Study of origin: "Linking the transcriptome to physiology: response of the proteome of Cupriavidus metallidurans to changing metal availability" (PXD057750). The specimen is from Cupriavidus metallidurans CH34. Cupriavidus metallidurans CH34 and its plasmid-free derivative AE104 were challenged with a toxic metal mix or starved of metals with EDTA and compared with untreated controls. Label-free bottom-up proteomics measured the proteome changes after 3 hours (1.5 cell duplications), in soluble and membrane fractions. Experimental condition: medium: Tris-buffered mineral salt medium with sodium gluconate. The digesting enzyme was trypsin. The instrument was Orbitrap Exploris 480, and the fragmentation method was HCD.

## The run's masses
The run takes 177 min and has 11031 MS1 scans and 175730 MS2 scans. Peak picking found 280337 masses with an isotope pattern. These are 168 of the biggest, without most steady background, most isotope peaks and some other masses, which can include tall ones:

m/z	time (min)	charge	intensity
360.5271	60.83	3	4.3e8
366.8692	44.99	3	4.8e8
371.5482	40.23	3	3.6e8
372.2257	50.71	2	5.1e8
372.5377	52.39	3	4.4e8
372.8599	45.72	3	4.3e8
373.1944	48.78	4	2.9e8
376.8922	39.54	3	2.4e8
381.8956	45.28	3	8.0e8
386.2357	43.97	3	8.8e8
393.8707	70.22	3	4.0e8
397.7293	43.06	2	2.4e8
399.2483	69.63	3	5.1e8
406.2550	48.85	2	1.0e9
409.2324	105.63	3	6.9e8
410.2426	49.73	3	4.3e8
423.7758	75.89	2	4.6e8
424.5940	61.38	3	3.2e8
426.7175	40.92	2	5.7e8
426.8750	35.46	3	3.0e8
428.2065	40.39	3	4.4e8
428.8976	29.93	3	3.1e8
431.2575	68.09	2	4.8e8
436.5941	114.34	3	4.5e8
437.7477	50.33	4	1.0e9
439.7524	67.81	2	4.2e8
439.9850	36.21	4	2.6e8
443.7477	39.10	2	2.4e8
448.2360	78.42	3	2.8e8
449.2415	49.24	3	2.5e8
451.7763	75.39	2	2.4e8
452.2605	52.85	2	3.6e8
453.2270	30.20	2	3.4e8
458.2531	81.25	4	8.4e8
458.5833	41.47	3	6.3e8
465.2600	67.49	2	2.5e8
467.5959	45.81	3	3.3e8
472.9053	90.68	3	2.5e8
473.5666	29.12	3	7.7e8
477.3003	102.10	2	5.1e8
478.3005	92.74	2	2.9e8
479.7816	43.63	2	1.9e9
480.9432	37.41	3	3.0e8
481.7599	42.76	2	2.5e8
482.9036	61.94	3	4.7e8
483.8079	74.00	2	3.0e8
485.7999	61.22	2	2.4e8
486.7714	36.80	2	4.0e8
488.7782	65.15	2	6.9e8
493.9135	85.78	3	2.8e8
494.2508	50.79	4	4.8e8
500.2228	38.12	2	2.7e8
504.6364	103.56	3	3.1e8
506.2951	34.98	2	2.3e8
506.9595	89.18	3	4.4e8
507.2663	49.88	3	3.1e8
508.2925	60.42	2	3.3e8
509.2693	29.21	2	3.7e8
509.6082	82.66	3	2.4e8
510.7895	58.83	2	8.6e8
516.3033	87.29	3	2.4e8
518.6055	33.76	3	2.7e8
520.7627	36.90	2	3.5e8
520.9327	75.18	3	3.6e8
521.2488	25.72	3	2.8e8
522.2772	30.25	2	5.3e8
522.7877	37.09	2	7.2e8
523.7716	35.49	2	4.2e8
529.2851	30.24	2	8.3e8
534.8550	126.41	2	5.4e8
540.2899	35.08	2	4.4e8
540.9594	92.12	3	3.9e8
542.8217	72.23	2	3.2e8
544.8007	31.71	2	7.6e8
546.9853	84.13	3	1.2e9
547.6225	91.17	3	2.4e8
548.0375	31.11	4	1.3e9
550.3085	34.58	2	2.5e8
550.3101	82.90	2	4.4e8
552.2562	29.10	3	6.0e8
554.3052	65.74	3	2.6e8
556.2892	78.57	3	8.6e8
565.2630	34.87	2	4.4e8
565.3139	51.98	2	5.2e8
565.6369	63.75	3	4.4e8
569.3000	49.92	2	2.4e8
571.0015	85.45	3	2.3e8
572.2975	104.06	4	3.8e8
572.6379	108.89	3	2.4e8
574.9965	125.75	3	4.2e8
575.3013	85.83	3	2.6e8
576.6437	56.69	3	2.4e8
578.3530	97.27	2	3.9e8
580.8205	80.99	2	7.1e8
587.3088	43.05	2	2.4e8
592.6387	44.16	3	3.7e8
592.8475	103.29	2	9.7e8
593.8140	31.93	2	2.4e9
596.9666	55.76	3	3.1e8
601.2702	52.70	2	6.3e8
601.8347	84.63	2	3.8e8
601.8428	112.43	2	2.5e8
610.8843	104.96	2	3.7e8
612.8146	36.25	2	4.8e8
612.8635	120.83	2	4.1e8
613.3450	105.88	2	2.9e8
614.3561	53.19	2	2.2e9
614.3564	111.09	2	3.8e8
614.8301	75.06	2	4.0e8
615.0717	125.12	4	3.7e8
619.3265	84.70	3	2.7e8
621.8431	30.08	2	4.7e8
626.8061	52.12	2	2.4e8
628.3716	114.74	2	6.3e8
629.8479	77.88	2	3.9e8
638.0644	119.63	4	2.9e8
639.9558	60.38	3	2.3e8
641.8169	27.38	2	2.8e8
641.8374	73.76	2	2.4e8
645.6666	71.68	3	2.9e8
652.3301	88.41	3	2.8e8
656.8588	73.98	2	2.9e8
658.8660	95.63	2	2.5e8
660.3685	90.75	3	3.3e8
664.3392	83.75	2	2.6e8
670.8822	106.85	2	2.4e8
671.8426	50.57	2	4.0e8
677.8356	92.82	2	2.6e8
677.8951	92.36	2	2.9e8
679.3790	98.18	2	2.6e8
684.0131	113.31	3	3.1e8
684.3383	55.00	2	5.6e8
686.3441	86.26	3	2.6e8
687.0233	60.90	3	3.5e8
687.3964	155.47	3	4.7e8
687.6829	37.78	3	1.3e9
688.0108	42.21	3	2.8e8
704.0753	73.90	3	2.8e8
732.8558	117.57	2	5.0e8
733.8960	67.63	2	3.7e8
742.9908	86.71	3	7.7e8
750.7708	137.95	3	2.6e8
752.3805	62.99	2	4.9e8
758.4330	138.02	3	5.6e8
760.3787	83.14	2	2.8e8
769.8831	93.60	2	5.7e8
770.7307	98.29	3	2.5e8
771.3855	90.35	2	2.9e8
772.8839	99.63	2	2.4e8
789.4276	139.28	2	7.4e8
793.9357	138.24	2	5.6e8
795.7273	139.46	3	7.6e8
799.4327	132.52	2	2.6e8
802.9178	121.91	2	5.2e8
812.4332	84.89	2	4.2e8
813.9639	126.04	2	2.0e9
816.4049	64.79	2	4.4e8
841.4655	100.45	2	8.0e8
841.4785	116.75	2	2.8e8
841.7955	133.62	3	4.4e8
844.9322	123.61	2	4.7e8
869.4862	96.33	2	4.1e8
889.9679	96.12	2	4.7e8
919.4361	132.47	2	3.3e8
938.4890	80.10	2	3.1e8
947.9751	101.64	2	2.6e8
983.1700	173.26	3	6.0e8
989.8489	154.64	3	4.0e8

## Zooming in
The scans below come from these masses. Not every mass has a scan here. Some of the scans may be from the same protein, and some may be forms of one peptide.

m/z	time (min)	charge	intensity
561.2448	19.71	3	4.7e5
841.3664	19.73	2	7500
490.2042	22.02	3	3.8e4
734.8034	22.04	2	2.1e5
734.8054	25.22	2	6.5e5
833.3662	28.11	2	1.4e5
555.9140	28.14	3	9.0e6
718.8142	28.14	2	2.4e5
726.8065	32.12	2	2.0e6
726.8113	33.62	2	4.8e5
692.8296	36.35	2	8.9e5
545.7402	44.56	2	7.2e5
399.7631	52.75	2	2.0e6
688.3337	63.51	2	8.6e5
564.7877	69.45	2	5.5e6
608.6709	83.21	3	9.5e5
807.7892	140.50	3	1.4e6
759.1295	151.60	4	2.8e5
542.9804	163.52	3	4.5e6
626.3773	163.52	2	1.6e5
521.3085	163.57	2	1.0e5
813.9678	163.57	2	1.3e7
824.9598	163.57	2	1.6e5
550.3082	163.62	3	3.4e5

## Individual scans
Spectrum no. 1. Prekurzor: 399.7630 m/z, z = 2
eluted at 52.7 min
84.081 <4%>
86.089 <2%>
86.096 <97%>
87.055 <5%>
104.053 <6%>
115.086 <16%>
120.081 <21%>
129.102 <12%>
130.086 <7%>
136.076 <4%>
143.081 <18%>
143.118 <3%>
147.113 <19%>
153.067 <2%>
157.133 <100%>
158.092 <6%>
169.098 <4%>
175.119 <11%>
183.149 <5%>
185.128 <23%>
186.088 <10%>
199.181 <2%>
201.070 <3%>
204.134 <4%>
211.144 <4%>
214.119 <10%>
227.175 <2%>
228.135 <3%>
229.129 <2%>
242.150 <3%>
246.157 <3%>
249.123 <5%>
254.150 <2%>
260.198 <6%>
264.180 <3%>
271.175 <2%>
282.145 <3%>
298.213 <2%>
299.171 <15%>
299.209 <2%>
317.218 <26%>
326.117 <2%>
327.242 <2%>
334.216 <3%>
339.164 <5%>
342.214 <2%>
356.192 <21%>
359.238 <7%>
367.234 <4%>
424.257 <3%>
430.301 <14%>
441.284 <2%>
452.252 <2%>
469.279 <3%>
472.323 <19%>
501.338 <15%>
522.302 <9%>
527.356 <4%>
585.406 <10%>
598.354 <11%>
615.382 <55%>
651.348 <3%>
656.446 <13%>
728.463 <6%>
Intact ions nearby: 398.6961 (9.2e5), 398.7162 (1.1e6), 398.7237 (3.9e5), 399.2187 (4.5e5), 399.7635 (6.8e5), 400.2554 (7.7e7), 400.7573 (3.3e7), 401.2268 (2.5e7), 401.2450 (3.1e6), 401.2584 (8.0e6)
Candidates, best first: {"AAAILLAR": "95%"}
From: Short-chain dehydrogenase/reductase (SDR) (Rmet_4948, Q1LDG6)
Identified fragments: 86.096 is imm L/I, 115.086 is a2, 143.081 is b2, 158.092 is y1-NH3, 175.119 is y1, 214.119 is b3, 229.129 is y2-NH3, 246.157 is y2, 298.213 is int. AIL, 342.214 is y3-NH3, 359.238 is y3, 472.323 is y4, 585.406 is y5, 656.446 is y6

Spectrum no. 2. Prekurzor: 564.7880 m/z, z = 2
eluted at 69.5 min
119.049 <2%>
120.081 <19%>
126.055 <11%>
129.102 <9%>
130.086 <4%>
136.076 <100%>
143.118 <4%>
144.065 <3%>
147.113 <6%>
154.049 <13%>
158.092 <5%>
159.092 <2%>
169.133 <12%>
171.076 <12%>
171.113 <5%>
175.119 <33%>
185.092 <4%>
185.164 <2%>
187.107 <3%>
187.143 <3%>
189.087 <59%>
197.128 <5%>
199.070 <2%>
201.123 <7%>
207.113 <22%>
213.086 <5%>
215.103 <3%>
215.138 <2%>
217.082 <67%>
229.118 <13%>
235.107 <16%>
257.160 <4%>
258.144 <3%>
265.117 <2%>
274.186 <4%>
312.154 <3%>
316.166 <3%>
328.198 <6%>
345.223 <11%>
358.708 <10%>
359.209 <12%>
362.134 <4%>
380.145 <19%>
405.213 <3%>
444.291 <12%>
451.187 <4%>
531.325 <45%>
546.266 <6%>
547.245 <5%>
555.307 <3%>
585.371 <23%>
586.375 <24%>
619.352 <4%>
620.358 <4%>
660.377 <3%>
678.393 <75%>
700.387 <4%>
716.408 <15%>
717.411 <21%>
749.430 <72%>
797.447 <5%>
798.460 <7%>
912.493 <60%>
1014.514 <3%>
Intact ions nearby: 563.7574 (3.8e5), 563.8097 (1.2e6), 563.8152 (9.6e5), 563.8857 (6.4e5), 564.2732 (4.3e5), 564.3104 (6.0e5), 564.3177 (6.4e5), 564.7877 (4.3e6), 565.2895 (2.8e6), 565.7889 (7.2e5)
Candidates, best first: {"SEYAFSVAVR": "99%"}
From: Protein ApaG (apaG, Q1LIH9)
Identified fragments: 120.081 is imm F, 136.076 is imm Y, 143.118 is int. VA-CO, 158.092 is y1-NH3, 171.113 is int. VA, 175.119 is y1, 187.107 is int. SV, 189.087 is a2, 199.070 is b2-H2O, 207.113 is int. YA-CO, 217.082 is b2, 235.107 is int. YA, 257.160 is y2-NH3, 258.144 is int. SVA, 274.186 is y2, 328.198 is y3-NH3, 345.223 is y3, 362.134 is b3-H2O, 380.145 is b3, 405.213 is int. AFSV, 444.291 is y4, 451.187 is b4, 531.325 is y5, 660.377 is y6-H2O, 678.393 is y6, 749.430 is y7, 912.493 is y8

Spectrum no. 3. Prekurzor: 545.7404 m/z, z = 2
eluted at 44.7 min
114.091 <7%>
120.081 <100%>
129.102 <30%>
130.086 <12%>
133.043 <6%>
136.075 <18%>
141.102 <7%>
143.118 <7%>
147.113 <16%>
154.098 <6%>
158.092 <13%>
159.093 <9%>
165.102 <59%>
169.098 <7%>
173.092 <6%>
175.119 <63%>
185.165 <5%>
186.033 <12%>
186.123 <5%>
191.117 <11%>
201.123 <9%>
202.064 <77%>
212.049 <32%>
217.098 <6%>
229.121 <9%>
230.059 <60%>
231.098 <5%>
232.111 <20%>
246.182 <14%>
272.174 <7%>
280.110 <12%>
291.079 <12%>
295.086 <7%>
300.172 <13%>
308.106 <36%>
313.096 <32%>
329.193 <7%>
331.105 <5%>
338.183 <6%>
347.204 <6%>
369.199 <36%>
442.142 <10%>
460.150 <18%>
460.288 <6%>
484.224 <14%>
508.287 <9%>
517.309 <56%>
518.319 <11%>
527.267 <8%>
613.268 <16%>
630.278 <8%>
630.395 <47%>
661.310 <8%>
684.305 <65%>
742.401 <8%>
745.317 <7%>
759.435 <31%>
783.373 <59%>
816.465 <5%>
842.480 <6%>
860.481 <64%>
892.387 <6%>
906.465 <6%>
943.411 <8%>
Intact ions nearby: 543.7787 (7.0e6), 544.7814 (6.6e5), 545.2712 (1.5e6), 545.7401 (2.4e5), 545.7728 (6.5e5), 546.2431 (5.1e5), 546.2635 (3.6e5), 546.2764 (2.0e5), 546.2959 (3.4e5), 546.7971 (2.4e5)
Candidates, best first: {"FC(+57.02)VAEDGHR": "99%"}
From: Protein ApaG (apaG, Q1LIH9)
Identified fragments: 120.081 is imm F, 133.043 is imm C(cam), 158.092 is y1-NH3, 175.119 is y1, 280.110 is a2, 308.106 is b2, 369.199 is y3, 484.224 is y4, 613.268 is y5, 684.305 is y6, 783.373 is y7, 943.411 is y8

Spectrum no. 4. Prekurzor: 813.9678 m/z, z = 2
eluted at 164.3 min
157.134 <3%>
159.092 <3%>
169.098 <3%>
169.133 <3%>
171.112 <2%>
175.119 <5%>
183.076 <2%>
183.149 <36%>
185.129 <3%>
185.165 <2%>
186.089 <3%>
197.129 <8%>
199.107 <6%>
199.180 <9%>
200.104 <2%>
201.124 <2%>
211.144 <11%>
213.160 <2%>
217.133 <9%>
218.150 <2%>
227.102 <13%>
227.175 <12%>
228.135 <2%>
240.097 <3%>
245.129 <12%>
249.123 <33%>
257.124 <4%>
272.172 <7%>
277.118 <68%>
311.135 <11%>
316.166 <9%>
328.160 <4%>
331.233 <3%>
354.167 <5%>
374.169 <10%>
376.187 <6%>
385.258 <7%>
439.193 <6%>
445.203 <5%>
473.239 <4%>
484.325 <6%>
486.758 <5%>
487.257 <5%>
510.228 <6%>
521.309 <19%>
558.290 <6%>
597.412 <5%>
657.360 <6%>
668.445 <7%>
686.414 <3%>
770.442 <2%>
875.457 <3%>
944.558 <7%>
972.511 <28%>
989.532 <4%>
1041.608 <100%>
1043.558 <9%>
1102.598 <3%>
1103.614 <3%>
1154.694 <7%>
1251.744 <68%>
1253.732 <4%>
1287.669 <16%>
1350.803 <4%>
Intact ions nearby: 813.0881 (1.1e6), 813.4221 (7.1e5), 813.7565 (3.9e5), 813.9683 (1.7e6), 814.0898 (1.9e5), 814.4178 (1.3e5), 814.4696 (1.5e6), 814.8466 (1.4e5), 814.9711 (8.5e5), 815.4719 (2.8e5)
Candidates, best first: {"FEVPIPEFALVLPR": "99%"}
From: Protein ApaG (apaG, Q1LIH9)
Identified fragments: 157.134 is int. AL-CO, 169.133 is int. VP-CO, 175.119 is y1, 183.149 is int. PI-CO, 185.129 is int. AL, 185.165 is int. LV-CO, 197.129 is int. VP, 199.107 is int. PE-CO, 211.144 is int. PI, 213.160 is int. LV, 227.102 is int. PE, 249.123 is a2, 272.172 is y2, 277.118 is b2, 374.169 is int. PEF, 376.187 is b3, 385.258 is y3, 473.239 is b4, 484.325 is y4, 487.257 is int. IPEF, 521.309 is y9++, 558.290 is int. PEFAL, 597.412 is y5, 657.360 is int. PEFALV, 668.445 is y6, 944.558 is y8, 1041.608 is y9, 1154.694 is y10, 1251.744 is y11, 1350.803 is y12

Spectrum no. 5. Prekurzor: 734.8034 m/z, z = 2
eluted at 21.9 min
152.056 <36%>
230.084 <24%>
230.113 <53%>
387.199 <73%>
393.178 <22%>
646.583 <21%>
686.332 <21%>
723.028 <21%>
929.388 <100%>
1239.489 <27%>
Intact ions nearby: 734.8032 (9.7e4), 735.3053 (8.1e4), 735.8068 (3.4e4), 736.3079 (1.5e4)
Candidates, best first: {"TQYM(+15.99)PDQSDPDR": "90%"}
From: Protein ApaG (apaG, Q1LIH9)
Identified fragments: 230.113 is b2, 387.199 is y3, 393.178 is b3, 929.388 is y8, 1239.489 is y10

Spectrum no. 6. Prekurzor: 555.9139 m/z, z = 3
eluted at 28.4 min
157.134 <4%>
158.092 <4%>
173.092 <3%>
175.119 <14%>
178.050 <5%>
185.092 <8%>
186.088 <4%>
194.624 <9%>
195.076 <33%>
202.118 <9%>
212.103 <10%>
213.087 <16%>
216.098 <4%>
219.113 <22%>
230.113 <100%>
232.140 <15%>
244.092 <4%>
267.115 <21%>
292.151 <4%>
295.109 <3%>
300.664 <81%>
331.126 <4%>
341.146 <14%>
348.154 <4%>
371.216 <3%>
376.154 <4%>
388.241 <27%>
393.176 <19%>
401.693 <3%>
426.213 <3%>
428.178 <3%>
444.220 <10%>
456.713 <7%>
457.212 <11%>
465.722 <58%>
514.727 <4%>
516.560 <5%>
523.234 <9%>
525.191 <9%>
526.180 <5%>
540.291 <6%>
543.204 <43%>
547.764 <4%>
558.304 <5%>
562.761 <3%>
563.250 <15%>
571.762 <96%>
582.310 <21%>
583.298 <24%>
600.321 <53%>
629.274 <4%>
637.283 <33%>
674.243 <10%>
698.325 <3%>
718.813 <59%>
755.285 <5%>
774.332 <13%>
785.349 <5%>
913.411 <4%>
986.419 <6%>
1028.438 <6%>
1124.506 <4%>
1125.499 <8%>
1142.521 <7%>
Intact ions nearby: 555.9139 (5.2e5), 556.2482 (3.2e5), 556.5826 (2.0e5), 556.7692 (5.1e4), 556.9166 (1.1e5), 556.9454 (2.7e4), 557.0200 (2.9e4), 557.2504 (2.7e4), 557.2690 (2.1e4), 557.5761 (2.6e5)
Candidates, best first: {"TQYMPDQSDPDRGR": "99%"}
From: Protein ApaG (apaG, Q1LIH9)
Identified fragments: 158.092 is y1-NH3, 175.119 is y1, 194.624 is y3++, 202.118 is a2, 212.103 is b2-H2O, 213.087 is b2-NH3, 216.098 is int. QS, 230.113 is b2, 232.140 is y2, 244.092 is int. DQ, 267.115 is int. YM-CO, 292.151 is y5-NH3++, 295.109 is int. YM, 300.664 is y5++, 331.126 is int. DQS, 341.146 is int. PDQ, 371.216 is y3-NH3, 388.241 is y3, 393.176 is b3, 401.693 is y7++, 428.178 is int. PDQS, 456.713 is y8-H2O++, 457.212 is y8-NH3++, 465.722 is y8++, 514.727 is y9-NH3++, 523.234 is y9++, 543.204 is int. PDQSD, 562.761 is y10-H2O++, 563.250 is y10-NH3++, 571.762 is y10++, 582.310 is y5-H2O, 583.298 is y5-NH3, 600.321 is y5, 637.283 is y11++, 698.325 is y6-NH3, 718.813 is y12++, 774.332 is y13-NH3++, 785.349 is y7-NH3, 913.411 is y8-NH3, 1028.438 is y9-NH3, 1124.506 is y10-H2O, 1125.499 is y10-NH3, 1142.521 is y10

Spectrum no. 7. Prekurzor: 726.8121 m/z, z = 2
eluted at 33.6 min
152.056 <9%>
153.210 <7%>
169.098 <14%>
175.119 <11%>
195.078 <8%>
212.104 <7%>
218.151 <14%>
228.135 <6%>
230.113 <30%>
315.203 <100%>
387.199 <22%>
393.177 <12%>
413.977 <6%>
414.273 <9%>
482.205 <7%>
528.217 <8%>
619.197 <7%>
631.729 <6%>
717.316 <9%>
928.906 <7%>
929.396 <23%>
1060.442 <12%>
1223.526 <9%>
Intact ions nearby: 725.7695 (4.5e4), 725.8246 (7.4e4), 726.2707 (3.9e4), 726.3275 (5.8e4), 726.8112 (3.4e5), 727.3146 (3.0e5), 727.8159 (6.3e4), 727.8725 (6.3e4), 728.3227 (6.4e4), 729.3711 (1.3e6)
Relative to scan 5, this peptide measures about 15.98 Da lighter. Shared peaks include that scan's b2, b3, y3 and y8.
Candidates, best first: {"TQYMPDQSDPDR": "90%"}
From: Protein ApaG (apaG, Q1LIH9)
Identified fragments: 175.119 is y1, 212.104 is b2-H2O, 230.113 is b2, 387.199 is y3, 393.177 is b3, 717.316 is y6, 929.396 is y8, 1060.442 is y9

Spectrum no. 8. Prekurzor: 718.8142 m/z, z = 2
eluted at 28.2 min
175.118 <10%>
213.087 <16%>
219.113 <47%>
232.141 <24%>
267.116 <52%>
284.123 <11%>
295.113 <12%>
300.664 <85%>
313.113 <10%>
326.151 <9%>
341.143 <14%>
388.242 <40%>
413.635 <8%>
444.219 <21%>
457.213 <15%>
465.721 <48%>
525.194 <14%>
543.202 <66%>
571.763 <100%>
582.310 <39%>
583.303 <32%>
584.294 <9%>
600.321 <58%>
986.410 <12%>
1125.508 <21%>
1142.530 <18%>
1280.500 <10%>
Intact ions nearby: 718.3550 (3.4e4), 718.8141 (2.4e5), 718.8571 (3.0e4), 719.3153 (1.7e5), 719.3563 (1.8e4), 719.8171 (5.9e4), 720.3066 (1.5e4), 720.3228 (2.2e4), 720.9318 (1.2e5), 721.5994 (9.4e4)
Compared with scan 6, the neutral mass is about 229.11 Da lighter. The two peak together, so the shorter may have broken off the longer in the ion source. Shared peaks include scan 6's y1, y2, y3, y5, y8++, y10 and y10++.
Candidates, best first: {"YMPDQSDPDRGR": "99%"}
From: Protein ApaG (apaG, Q1LIH9)
Identified fragments: 175.118 is y1, 213.087 is int. PD, 232.141 is y2, 267.116 is a2, 295.113 is b2, 341.143 is int. PDQ, 388.242 is y3, 457.213 is y8-NH3++, 465.721 is y8++, 543.202 is int. PDQSD, 571.763 is y10++, 582.310 is y5-H2O, 583.303 is y5-NH3, 600.321 is y5, 1125.508 is y10-NH3, 1142.530 is y10

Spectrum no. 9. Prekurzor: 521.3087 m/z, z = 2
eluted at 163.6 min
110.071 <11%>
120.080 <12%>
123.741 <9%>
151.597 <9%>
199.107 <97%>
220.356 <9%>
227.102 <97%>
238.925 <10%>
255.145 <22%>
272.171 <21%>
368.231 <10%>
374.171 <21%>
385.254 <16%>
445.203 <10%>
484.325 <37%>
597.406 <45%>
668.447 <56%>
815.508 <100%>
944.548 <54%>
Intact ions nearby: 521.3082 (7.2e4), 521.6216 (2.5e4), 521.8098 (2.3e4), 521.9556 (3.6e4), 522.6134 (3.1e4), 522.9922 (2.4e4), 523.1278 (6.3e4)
Compared with scan 4, the neutral mass is about 585.32 Da lighter. The two peak together, so the shorter may have broken off the longer in the ion source. The peaks in common include that scan's y2, y3, y4, y5, y6 and y8.
Candidates, best first: {"PEFALVLPR": "99%"}
From: Protein ApaG (apaG, Q1LIH9)
Identified fragments: 120.080 is imm F, 199.107 is a2, 227.102 is b2, 255.145 is y2-NH3, 272.171 is y2, 368.231 is y3-NH3, 374.171 is b3, 385.254 is y3, 445.203 is b4, 484.325 is y4, 597.406 is y5, 668.447 is y6, 815.508 is y7, 944.548 is y8

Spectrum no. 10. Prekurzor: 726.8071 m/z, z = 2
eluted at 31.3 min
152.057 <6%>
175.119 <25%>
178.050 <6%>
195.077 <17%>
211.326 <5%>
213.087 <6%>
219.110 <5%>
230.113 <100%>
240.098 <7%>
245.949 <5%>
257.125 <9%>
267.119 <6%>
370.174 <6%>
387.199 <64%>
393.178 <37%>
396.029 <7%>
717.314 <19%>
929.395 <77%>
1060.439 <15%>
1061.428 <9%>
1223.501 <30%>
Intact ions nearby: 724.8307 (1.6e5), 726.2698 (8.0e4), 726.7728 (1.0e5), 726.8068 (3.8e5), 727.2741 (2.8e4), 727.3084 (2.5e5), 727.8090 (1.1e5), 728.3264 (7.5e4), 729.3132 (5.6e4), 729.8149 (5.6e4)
The same precursor as scan 7, but 2 min earlier. Recurring here: scan 7's b2, b3, y1, y3, y6, y8 and y9.
Candidates, best first: {"TQYMPDQSDPDR": "99%"}
From: Protein ApaG (apaG, Q1LIH9)
Identified fragments: 175.119 is y1, 213.087 is b2-NH3, 230.113 is b2, 370.174 is y3-NH3, 387.199 is y3, 393.178 is b3, 717.314 is y6, 929.395 is y8, 1060.439 is y9, 1223.501 is y10

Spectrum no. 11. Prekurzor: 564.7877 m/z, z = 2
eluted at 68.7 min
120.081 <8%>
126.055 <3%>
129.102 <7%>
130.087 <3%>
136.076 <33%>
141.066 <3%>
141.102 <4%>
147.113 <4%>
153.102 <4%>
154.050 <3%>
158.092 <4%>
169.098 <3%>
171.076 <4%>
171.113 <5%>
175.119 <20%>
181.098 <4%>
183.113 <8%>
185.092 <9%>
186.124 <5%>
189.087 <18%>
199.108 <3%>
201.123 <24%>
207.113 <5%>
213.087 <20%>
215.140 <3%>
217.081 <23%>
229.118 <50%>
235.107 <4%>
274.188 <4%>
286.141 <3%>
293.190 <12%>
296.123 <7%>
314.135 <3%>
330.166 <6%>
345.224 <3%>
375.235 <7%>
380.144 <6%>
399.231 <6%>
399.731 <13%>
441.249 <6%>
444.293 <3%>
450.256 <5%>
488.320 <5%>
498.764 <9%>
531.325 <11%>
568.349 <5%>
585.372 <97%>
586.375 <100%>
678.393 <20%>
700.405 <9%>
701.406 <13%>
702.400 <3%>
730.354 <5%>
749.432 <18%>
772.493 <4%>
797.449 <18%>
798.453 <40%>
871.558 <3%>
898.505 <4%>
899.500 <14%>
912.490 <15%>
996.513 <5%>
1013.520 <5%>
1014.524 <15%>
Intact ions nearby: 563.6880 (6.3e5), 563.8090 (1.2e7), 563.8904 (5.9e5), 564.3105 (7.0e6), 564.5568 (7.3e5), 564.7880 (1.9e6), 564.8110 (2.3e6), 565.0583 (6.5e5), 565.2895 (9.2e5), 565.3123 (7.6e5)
Same precursor as scan 2. Shared peaks include that scan's y1, y2, y3, y4, y5, y6, y7 and y8.
Candidates, best first: {"SEYAFSVAVR": "99%"}
From: Protein ApaG (apaG, Q1LIH9)
Identified fragments: 120.081 is imm F, 136.076 is imm Y, 158.092 is y1-NH3, 175.119 is y1, 189.087 is a2, 217.081 is b2, 274.188 is y2, 345.224 is y3, 380.144 is b3, 444.293 is y4, 531.325 is y5, 678.393 is y6, 749.432 is y7, 912.490 is y8
Further peaks fit a co-eluting peptide: IDTPDPLTVR [z=2] - 229.118 is b2, 330.166 is b3, 375.235 is y3, 488.320 is y4, 585.372 is y5, 797.449 is y7, 898.505 is y8, 1013.520 is y9

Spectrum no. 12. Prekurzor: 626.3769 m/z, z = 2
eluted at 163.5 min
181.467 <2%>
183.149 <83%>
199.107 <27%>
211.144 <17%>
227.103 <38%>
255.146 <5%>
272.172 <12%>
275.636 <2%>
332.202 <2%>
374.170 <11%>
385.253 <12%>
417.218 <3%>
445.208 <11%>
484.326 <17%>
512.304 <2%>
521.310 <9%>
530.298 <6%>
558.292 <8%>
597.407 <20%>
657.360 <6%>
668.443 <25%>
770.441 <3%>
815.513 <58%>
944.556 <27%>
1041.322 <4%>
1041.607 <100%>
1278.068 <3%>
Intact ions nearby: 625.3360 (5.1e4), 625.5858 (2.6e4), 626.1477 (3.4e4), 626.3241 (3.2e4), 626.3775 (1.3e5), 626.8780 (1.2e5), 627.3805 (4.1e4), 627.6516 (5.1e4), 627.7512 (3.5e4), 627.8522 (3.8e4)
Relative to scan 9, the neutral mass is about 210.14 Da heavier. The peaks in common include scan 9's y2, y3, y4, y5, y6, y7 and y8.
Candidates, best first: {"PIPEFALVLPR": "99%"}
From: Protein ApaG (apaG, Q1LIH9)
Identified fragments: 183.149 is a2, 199.107 is int. PE-CO, 211.144 is b2, 227.103 is int. PE, 255.146 is y2-NH3, 272.172 is y2, 374.170 is int. PEF, 385.253 is y3, 445.208 is int. PEFA, 484.326 is y4, 512.304 is y9-H2O++, 521.310 is y9++, 558.292 is int. PEFAL, 597.407 is y5, 657.360 is int. PEFALV, 668.443 is y6, 815.513 is y7, 944.556 is y8, 1041.607 is y9

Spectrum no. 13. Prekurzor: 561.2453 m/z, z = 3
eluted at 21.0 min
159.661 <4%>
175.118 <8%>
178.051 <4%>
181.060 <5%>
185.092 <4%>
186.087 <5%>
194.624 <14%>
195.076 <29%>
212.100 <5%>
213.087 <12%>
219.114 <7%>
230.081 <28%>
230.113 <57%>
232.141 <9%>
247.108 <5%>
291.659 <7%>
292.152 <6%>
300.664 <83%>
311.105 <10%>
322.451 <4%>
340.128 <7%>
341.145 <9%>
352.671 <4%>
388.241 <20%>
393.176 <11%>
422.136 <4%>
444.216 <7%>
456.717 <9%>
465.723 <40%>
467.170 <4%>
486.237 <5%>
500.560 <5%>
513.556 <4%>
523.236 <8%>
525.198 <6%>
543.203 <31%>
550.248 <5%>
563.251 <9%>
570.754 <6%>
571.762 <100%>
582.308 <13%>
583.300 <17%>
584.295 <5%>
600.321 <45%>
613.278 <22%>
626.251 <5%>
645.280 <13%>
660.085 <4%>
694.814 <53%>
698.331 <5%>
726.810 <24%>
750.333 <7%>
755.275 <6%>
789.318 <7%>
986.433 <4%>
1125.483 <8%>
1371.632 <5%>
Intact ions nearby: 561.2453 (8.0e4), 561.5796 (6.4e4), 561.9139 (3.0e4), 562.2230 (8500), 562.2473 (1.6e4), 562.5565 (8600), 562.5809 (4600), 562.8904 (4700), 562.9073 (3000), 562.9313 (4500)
Compared with scan 6, this peptide measures about 15.99 Da heavier. Recurring here: that scan's y2, y3, y3++, y5, y5++, y8++, y9++ and y10++. Moved by the same mass, divided by the ion's charge: scan 6's y11++ to 645.280, y12++ to 726.810.
Candidates, best first: {"TQYM(+15.99)PDQSDPDRGR": "99%"}
From: Protein ApaG (apaG, Q1LIH9)
Identified fragments: 175.118 is y1, 194.624 is y3++, 212.100 is b2-H2O, 213.087 is b2-NH3, 230.113 is b2, 232.141 is y2, 291.659 is y5-H2O++, 292.152 is y5-NH3++, 300.664 is y5++, 311.105 is int. YM(+15.99), 341.145 is int. PDQ, 388.241 is y3, 393.176 is b3, 456.717 is y8-H2O++, 465.723 is y8++, 486.237 is y4-NH3, 523.236 is y9++, 543.203 is int. PDQSD, 563.251 is y10-NH3++, 571.762 is y10++, 582.308 is y5-H2O, 583.300 is y5-NH3, 600.321 is y5, 613.278 is y11-CH4SO++, 645.280 is y11++, 694.814 is y12-CH4SO++, 726.810 is y12++, 1125.483 is y10-NH3

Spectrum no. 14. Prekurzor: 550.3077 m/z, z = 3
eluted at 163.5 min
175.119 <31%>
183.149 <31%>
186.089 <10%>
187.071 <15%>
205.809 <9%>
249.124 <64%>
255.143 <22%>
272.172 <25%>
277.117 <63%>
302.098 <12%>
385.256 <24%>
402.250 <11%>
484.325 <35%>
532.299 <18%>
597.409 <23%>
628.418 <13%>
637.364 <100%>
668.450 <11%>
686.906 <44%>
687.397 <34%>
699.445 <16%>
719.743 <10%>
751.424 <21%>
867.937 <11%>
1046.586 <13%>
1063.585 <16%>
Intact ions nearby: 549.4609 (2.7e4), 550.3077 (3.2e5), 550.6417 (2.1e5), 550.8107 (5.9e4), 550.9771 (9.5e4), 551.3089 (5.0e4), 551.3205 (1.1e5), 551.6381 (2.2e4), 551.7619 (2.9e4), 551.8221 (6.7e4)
Relative to scan 4, this peptide measures about 21.98 Da heavier. Shared peaks include that scan's b2, y1, y2, y3, y4, y5 and y6. Shifted by that mass, divided by the ion's charge: that scan's y9 to 1063.585, y9++ to 532.299.
Candidates, best first: {"FEVPIPEFALVLPR + a sodium ion in place of a proton (+21.982 Da) (site open)": "90%"}
From: Protein ApaG (apaG, Q1LIH9)
Identified fragments: 175.119 is y1, 249.124 is a2, 255.143 is y2-NH3, 272.172 is y2, 277.117 is b2, 385.256 is y3, 484.325 is y4, 532.299 is y9++, 597.409 is y5, 637.364 is y11++, 668.450 is y6, 686.906 is y12++, 751.424 is y13++, 1063.585 is y9

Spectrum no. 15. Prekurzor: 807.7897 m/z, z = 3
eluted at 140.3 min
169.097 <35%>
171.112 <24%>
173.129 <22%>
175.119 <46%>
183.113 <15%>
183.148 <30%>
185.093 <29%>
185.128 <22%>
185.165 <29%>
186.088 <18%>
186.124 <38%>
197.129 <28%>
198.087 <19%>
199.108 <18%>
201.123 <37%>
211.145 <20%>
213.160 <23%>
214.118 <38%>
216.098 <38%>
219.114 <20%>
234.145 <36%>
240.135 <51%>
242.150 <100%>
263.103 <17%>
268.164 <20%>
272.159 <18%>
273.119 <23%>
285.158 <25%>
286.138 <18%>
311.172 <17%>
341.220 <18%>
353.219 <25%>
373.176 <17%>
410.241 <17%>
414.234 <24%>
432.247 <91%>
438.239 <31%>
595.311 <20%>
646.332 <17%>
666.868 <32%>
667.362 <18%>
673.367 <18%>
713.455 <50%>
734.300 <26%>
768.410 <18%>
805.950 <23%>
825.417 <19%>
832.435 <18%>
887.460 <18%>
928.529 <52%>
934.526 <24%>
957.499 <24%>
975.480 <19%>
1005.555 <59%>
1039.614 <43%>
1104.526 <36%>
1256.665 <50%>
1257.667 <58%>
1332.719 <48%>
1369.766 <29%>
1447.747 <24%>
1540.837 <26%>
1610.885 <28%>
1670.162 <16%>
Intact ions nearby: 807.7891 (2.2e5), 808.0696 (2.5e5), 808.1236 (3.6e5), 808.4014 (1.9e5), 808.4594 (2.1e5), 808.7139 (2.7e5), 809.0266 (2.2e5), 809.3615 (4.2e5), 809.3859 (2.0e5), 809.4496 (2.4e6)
Candidates, best first: {"GAIVNVASVAGLIGGHPSLLYPTSK": "90%"}
From: Short-chain dehydrogenase/reductase (SDR) (Rmet_4948, Q1LDG6)
Identified fragments: 234.145 is y2, 242.150 is b3, 285.158 is int. NVA, 286.138 is int. PTS, 341.220 is b4, 414.234 is y4-H2O, 432.247 is y4, 438.239 is b5-NH3, 595.311 is y5, 805.950 is y16++, 934.526 is y19++, 1005.555 is y9, 1256.665 is y12, 1257.667 is y12 isotope, 1369.766 is y13, 1610.885 is y16

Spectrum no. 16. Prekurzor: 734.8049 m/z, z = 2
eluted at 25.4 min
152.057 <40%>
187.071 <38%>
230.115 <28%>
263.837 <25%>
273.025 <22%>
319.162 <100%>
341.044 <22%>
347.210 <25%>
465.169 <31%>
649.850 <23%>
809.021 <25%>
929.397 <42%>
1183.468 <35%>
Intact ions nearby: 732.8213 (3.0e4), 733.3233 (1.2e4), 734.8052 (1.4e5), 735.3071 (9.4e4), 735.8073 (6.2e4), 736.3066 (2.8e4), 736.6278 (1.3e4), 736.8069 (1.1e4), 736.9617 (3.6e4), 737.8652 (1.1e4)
Candidates, best first: {"TQYM(+15.99)PDQSDPDR": "60%"}
From: Protein ApaG (apaG, Q1LIH9), if the peptide is right
Identified fragments: 230.115 is b2, 929.397 is y8

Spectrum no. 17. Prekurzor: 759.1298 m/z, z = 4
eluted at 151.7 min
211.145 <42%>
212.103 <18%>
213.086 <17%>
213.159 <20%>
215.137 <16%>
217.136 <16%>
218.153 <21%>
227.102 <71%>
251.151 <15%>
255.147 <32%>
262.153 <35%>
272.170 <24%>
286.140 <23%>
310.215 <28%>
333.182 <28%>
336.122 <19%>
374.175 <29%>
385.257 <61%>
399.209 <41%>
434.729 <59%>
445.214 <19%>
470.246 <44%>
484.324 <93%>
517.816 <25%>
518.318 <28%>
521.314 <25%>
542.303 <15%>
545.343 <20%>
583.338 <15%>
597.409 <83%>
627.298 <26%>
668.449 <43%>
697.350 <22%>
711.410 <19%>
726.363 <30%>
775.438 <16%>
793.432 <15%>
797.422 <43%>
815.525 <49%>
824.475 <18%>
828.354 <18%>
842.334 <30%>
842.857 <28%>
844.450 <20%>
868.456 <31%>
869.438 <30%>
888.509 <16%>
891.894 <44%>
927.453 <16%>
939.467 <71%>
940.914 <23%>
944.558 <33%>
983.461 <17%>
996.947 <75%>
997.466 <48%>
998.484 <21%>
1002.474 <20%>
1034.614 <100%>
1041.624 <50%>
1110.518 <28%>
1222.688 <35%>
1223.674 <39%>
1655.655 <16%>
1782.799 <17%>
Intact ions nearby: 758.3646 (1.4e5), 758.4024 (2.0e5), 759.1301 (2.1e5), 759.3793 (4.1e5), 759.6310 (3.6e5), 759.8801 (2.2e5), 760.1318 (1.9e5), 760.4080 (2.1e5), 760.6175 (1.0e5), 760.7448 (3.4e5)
Against scan 4, this peptide measures about 1406.57 Da heavier. The peaks in common include that scan's y2, y3, y4, y5, y6, y8, y9 and y9++.
Candidates, best first: {"GDYFC(+57.02)VAEDGHRFEVPIPEFALVLPR": "90%"}
From: Protein ApaG (apaG, Q1LIH9)
Identified fragments: 255.147 is y2-NH3, 272.170 is y2, 310.215 is int. VPI, 336.122 is b3, 374.175 is int. PEF, 385.257 is y3, 484.324 is y4, 521.314 is y9++, 597.409 is y5, 668.449 is y6, 815.525 is y7, 842.334 is b14++, 891.894 is b15++, 944.558 is y8, 996.947 is b17++, 1041.624 is y9

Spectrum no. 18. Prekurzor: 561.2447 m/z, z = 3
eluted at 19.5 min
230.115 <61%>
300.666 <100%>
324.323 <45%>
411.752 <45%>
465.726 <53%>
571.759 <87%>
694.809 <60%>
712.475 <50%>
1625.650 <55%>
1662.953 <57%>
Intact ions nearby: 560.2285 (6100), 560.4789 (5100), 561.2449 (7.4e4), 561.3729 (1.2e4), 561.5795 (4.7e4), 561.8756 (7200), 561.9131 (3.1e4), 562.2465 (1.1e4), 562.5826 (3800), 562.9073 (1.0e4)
Same precursor as scan 13, but 2 min earlier. Shared peaks include scan 13's b2, y5++, y8++ and y10++.
Candidates, best first: {"TQYM(+15.99)PDQSDPDRGR": "90%"}
From: Protein ApaG (apaG, Q1LIH9)
Identified fragments: 230.115 is b2, 300.666 is y5++, 465.726 is y8++, 571.759 is y10++

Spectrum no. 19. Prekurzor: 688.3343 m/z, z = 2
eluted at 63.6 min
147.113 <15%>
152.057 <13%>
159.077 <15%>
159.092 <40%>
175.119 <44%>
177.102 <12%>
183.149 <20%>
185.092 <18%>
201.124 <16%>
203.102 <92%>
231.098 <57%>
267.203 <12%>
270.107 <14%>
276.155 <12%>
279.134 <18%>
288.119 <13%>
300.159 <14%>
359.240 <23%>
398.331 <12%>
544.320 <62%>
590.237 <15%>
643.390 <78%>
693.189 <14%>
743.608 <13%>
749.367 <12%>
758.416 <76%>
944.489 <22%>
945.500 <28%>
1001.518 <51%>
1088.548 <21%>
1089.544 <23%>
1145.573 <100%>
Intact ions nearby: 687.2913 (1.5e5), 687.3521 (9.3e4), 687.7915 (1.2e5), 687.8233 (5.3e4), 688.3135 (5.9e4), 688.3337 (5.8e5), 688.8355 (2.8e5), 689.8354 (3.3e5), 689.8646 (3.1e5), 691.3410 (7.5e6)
Candidates, best first: {"TEGSGWDVGQAIR": "99%"}
From: Short-chain dehydrogenase/reductase (SDR) (Rmet_4948, Q1LDG6)
Identified fragments: 159.092 is imm W, 175.119 is y1, 203.102 is a2, 231.098 is b2, 270.107 is b3-H2O, 288.119 is b3, 359.240 is y3, 544.320 is y5, 643.390 is y6, 758.416 is y7, 944.489 is y8, 1001.518 is y9, 1088.548 is y10, 1089.544 is y10 isotope, 1145.573 is y11

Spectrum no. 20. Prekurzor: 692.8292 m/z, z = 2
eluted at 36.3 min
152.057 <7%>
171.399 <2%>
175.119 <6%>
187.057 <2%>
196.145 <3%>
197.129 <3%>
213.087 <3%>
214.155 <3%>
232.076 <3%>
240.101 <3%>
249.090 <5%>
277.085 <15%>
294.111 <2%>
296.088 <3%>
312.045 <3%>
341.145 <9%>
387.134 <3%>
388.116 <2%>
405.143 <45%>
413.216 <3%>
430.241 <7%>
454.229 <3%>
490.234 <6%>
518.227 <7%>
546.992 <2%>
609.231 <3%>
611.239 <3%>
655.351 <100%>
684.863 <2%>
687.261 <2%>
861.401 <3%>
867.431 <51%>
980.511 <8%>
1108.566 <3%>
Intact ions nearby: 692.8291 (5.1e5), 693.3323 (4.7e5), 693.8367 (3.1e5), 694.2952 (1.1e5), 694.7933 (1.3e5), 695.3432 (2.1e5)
Candidates, best first: {"M(+15.99)EQIPDPQPASR": "99%"}
From: Short-chain dehydrogenase/reductase (SDR) (Rmet_4948, Q1LDG6)
Identified fragments: 175.119 is y1, 213.087 is b2-CH4SO, 249.090 is a2, 277.085 is b2, 341.145 is b3-CH4SO, 387.134 is b3-H2O, 388.116 is b3-NH3, 405.143 is b3, 413.216 is y4-NH3, 430.241 is y4, 454.229 is b4-CH4SO, 490.234 is a4, 518.227 is b4, 655.351 is y6, 867.431 is y8, 980.511 is y9, 1108.566 is y10

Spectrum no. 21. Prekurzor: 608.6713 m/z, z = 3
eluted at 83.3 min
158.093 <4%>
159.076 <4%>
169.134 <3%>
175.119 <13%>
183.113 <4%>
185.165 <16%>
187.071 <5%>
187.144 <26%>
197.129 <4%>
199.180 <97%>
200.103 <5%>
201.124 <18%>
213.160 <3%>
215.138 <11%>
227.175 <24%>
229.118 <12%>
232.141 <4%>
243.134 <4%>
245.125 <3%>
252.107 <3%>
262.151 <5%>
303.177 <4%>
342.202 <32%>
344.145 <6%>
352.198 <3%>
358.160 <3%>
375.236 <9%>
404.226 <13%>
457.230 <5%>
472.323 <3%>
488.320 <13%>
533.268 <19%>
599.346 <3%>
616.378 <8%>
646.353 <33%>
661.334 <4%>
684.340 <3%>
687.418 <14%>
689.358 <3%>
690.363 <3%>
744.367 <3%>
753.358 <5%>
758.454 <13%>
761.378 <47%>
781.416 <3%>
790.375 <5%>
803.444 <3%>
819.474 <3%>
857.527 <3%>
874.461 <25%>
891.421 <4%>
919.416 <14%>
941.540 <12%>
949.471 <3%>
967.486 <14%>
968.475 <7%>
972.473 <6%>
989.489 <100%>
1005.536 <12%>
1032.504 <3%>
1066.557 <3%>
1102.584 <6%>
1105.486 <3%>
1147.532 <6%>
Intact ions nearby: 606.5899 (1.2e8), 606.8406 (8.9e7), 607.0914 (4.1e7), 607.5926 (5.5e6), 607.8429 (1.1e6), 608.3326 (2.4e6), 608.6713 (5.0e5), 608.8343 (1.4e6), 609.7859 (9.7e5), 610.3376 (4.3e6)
Candidates, best first: {"TITIHNTGEVAAQLISR": "99%"}
From: Protein ApaG (apaG, Q1LIH9)
Identified fragments: 158.093 is y1-NH3, 175.119 is y1, 187.144 is a2, 197.129 is b2-H2O, 215.138 is b2, 245.125 is y2-NH3, 262.151 is y2, 352.198 is int. TIH, 375.236 is y3, 488.320 is y4, 599.346 is y5-NH3, 616.378 is y5, 687.418 is y6, 689.358 is y13-H2O++, 758.454 is y7, 781.416 is b7, 857.527 is y8, 949.471 is b9-H2O, 967.486 is b9, 1066.557 is b10

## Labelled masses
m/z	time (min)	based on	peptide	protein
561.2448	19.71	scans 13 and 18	TQYM(+15.99)PDQSDPDRGR	apaG
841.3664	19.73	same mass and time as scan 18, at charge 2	TQYM(+15.99)PDQSDPDRGR	apaG
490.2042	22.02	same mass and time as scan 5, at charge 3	TQYM(+15.99)PDQSDPDR	apaG
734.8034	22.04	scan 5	TQYM(+15.99)PDQSDPDR	apaG
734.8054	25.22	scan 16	TQYM(+15.99)PDQSDPDR (uncertain)	apaG, if the peptide is right
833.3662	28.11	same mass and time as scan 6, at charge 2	TQYMPDQSDPDRGR	apaG
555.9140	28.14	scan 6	TQYMPDQSDPDRGR	apaG
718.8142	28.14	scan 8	YMPDQSDPDRGR	apaG
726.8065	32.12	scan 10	TQYMPDQSDPDR	apaG
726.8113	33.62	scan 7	TQYMPDQSDPDR	apaG
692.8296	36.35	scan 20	M(+15.99)EQIPDPQPASR	Short-chain dehydrogenase/reductase (SDR) (Q1LDG6)
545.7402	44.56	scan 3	FC(+57.02)VAEDGHR	apaG
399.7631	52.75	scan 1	AAAILLAR	Short-chain dehydrogenase/reductase (SDR) (Q1LDG6)
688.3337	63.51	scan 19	TEGSGWDVGQAIR	Short-chain dehydrogenase/reductase (SDR) (Q1LDG6)
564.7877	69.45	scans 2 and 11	SEYAFSVAVR	apaG
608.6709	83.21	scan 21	TITIHNTGEVAAQLISR	apaG
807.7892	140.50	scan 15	GAIVNVASVAGLIGGHPSLLYPTSK	Short-chain dehydrogenase/reductase (SDR) (Q1LDG6)
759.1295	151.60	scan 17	GDYFC(+57.02)VAEDGHRFEVPIPEFALVLPR	apaG
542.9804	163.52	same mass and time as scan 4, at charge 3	FEVPIPEFALVLPR	apaG
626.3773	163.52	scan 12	PIPEFALVLPR	apaG
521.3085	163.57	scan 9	PEFALVLPR	apaG
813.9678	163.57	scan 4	FEVPIPEFALVLPR	apaG
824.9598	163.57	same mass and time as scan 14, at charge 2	FEVPIPEFALVLPR, carrying a sodium ion in place of a proton (+21.982 Da) at an undetermined site	apaG
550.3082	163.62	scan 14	FEVPIPEFALVLPR, carrying a sodium ion in place of a proton (+21.982 Da) at an undetermined site	apaG

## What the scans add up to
- Scans 1, 15, 19 and 20: 4 peptides of Short-chain dehydrogenase/reductase (SDR) (Rmet_4948, Q1LDG6). These scans cover residues 1-12, 36-43, 151-175 and 230-242 of its 270 residues.
- Scans 2, 3, 4, 5, 6, 7, 8, 9, 10, 11, 12, 13, 14, 17, 18 and 21: 10 peptides of Protein ApaG (apaG, Q1LIH9). These scans cover residues 2-25, 31-47 and 96-121 of its 124 residues. Scan 16 may belong here too.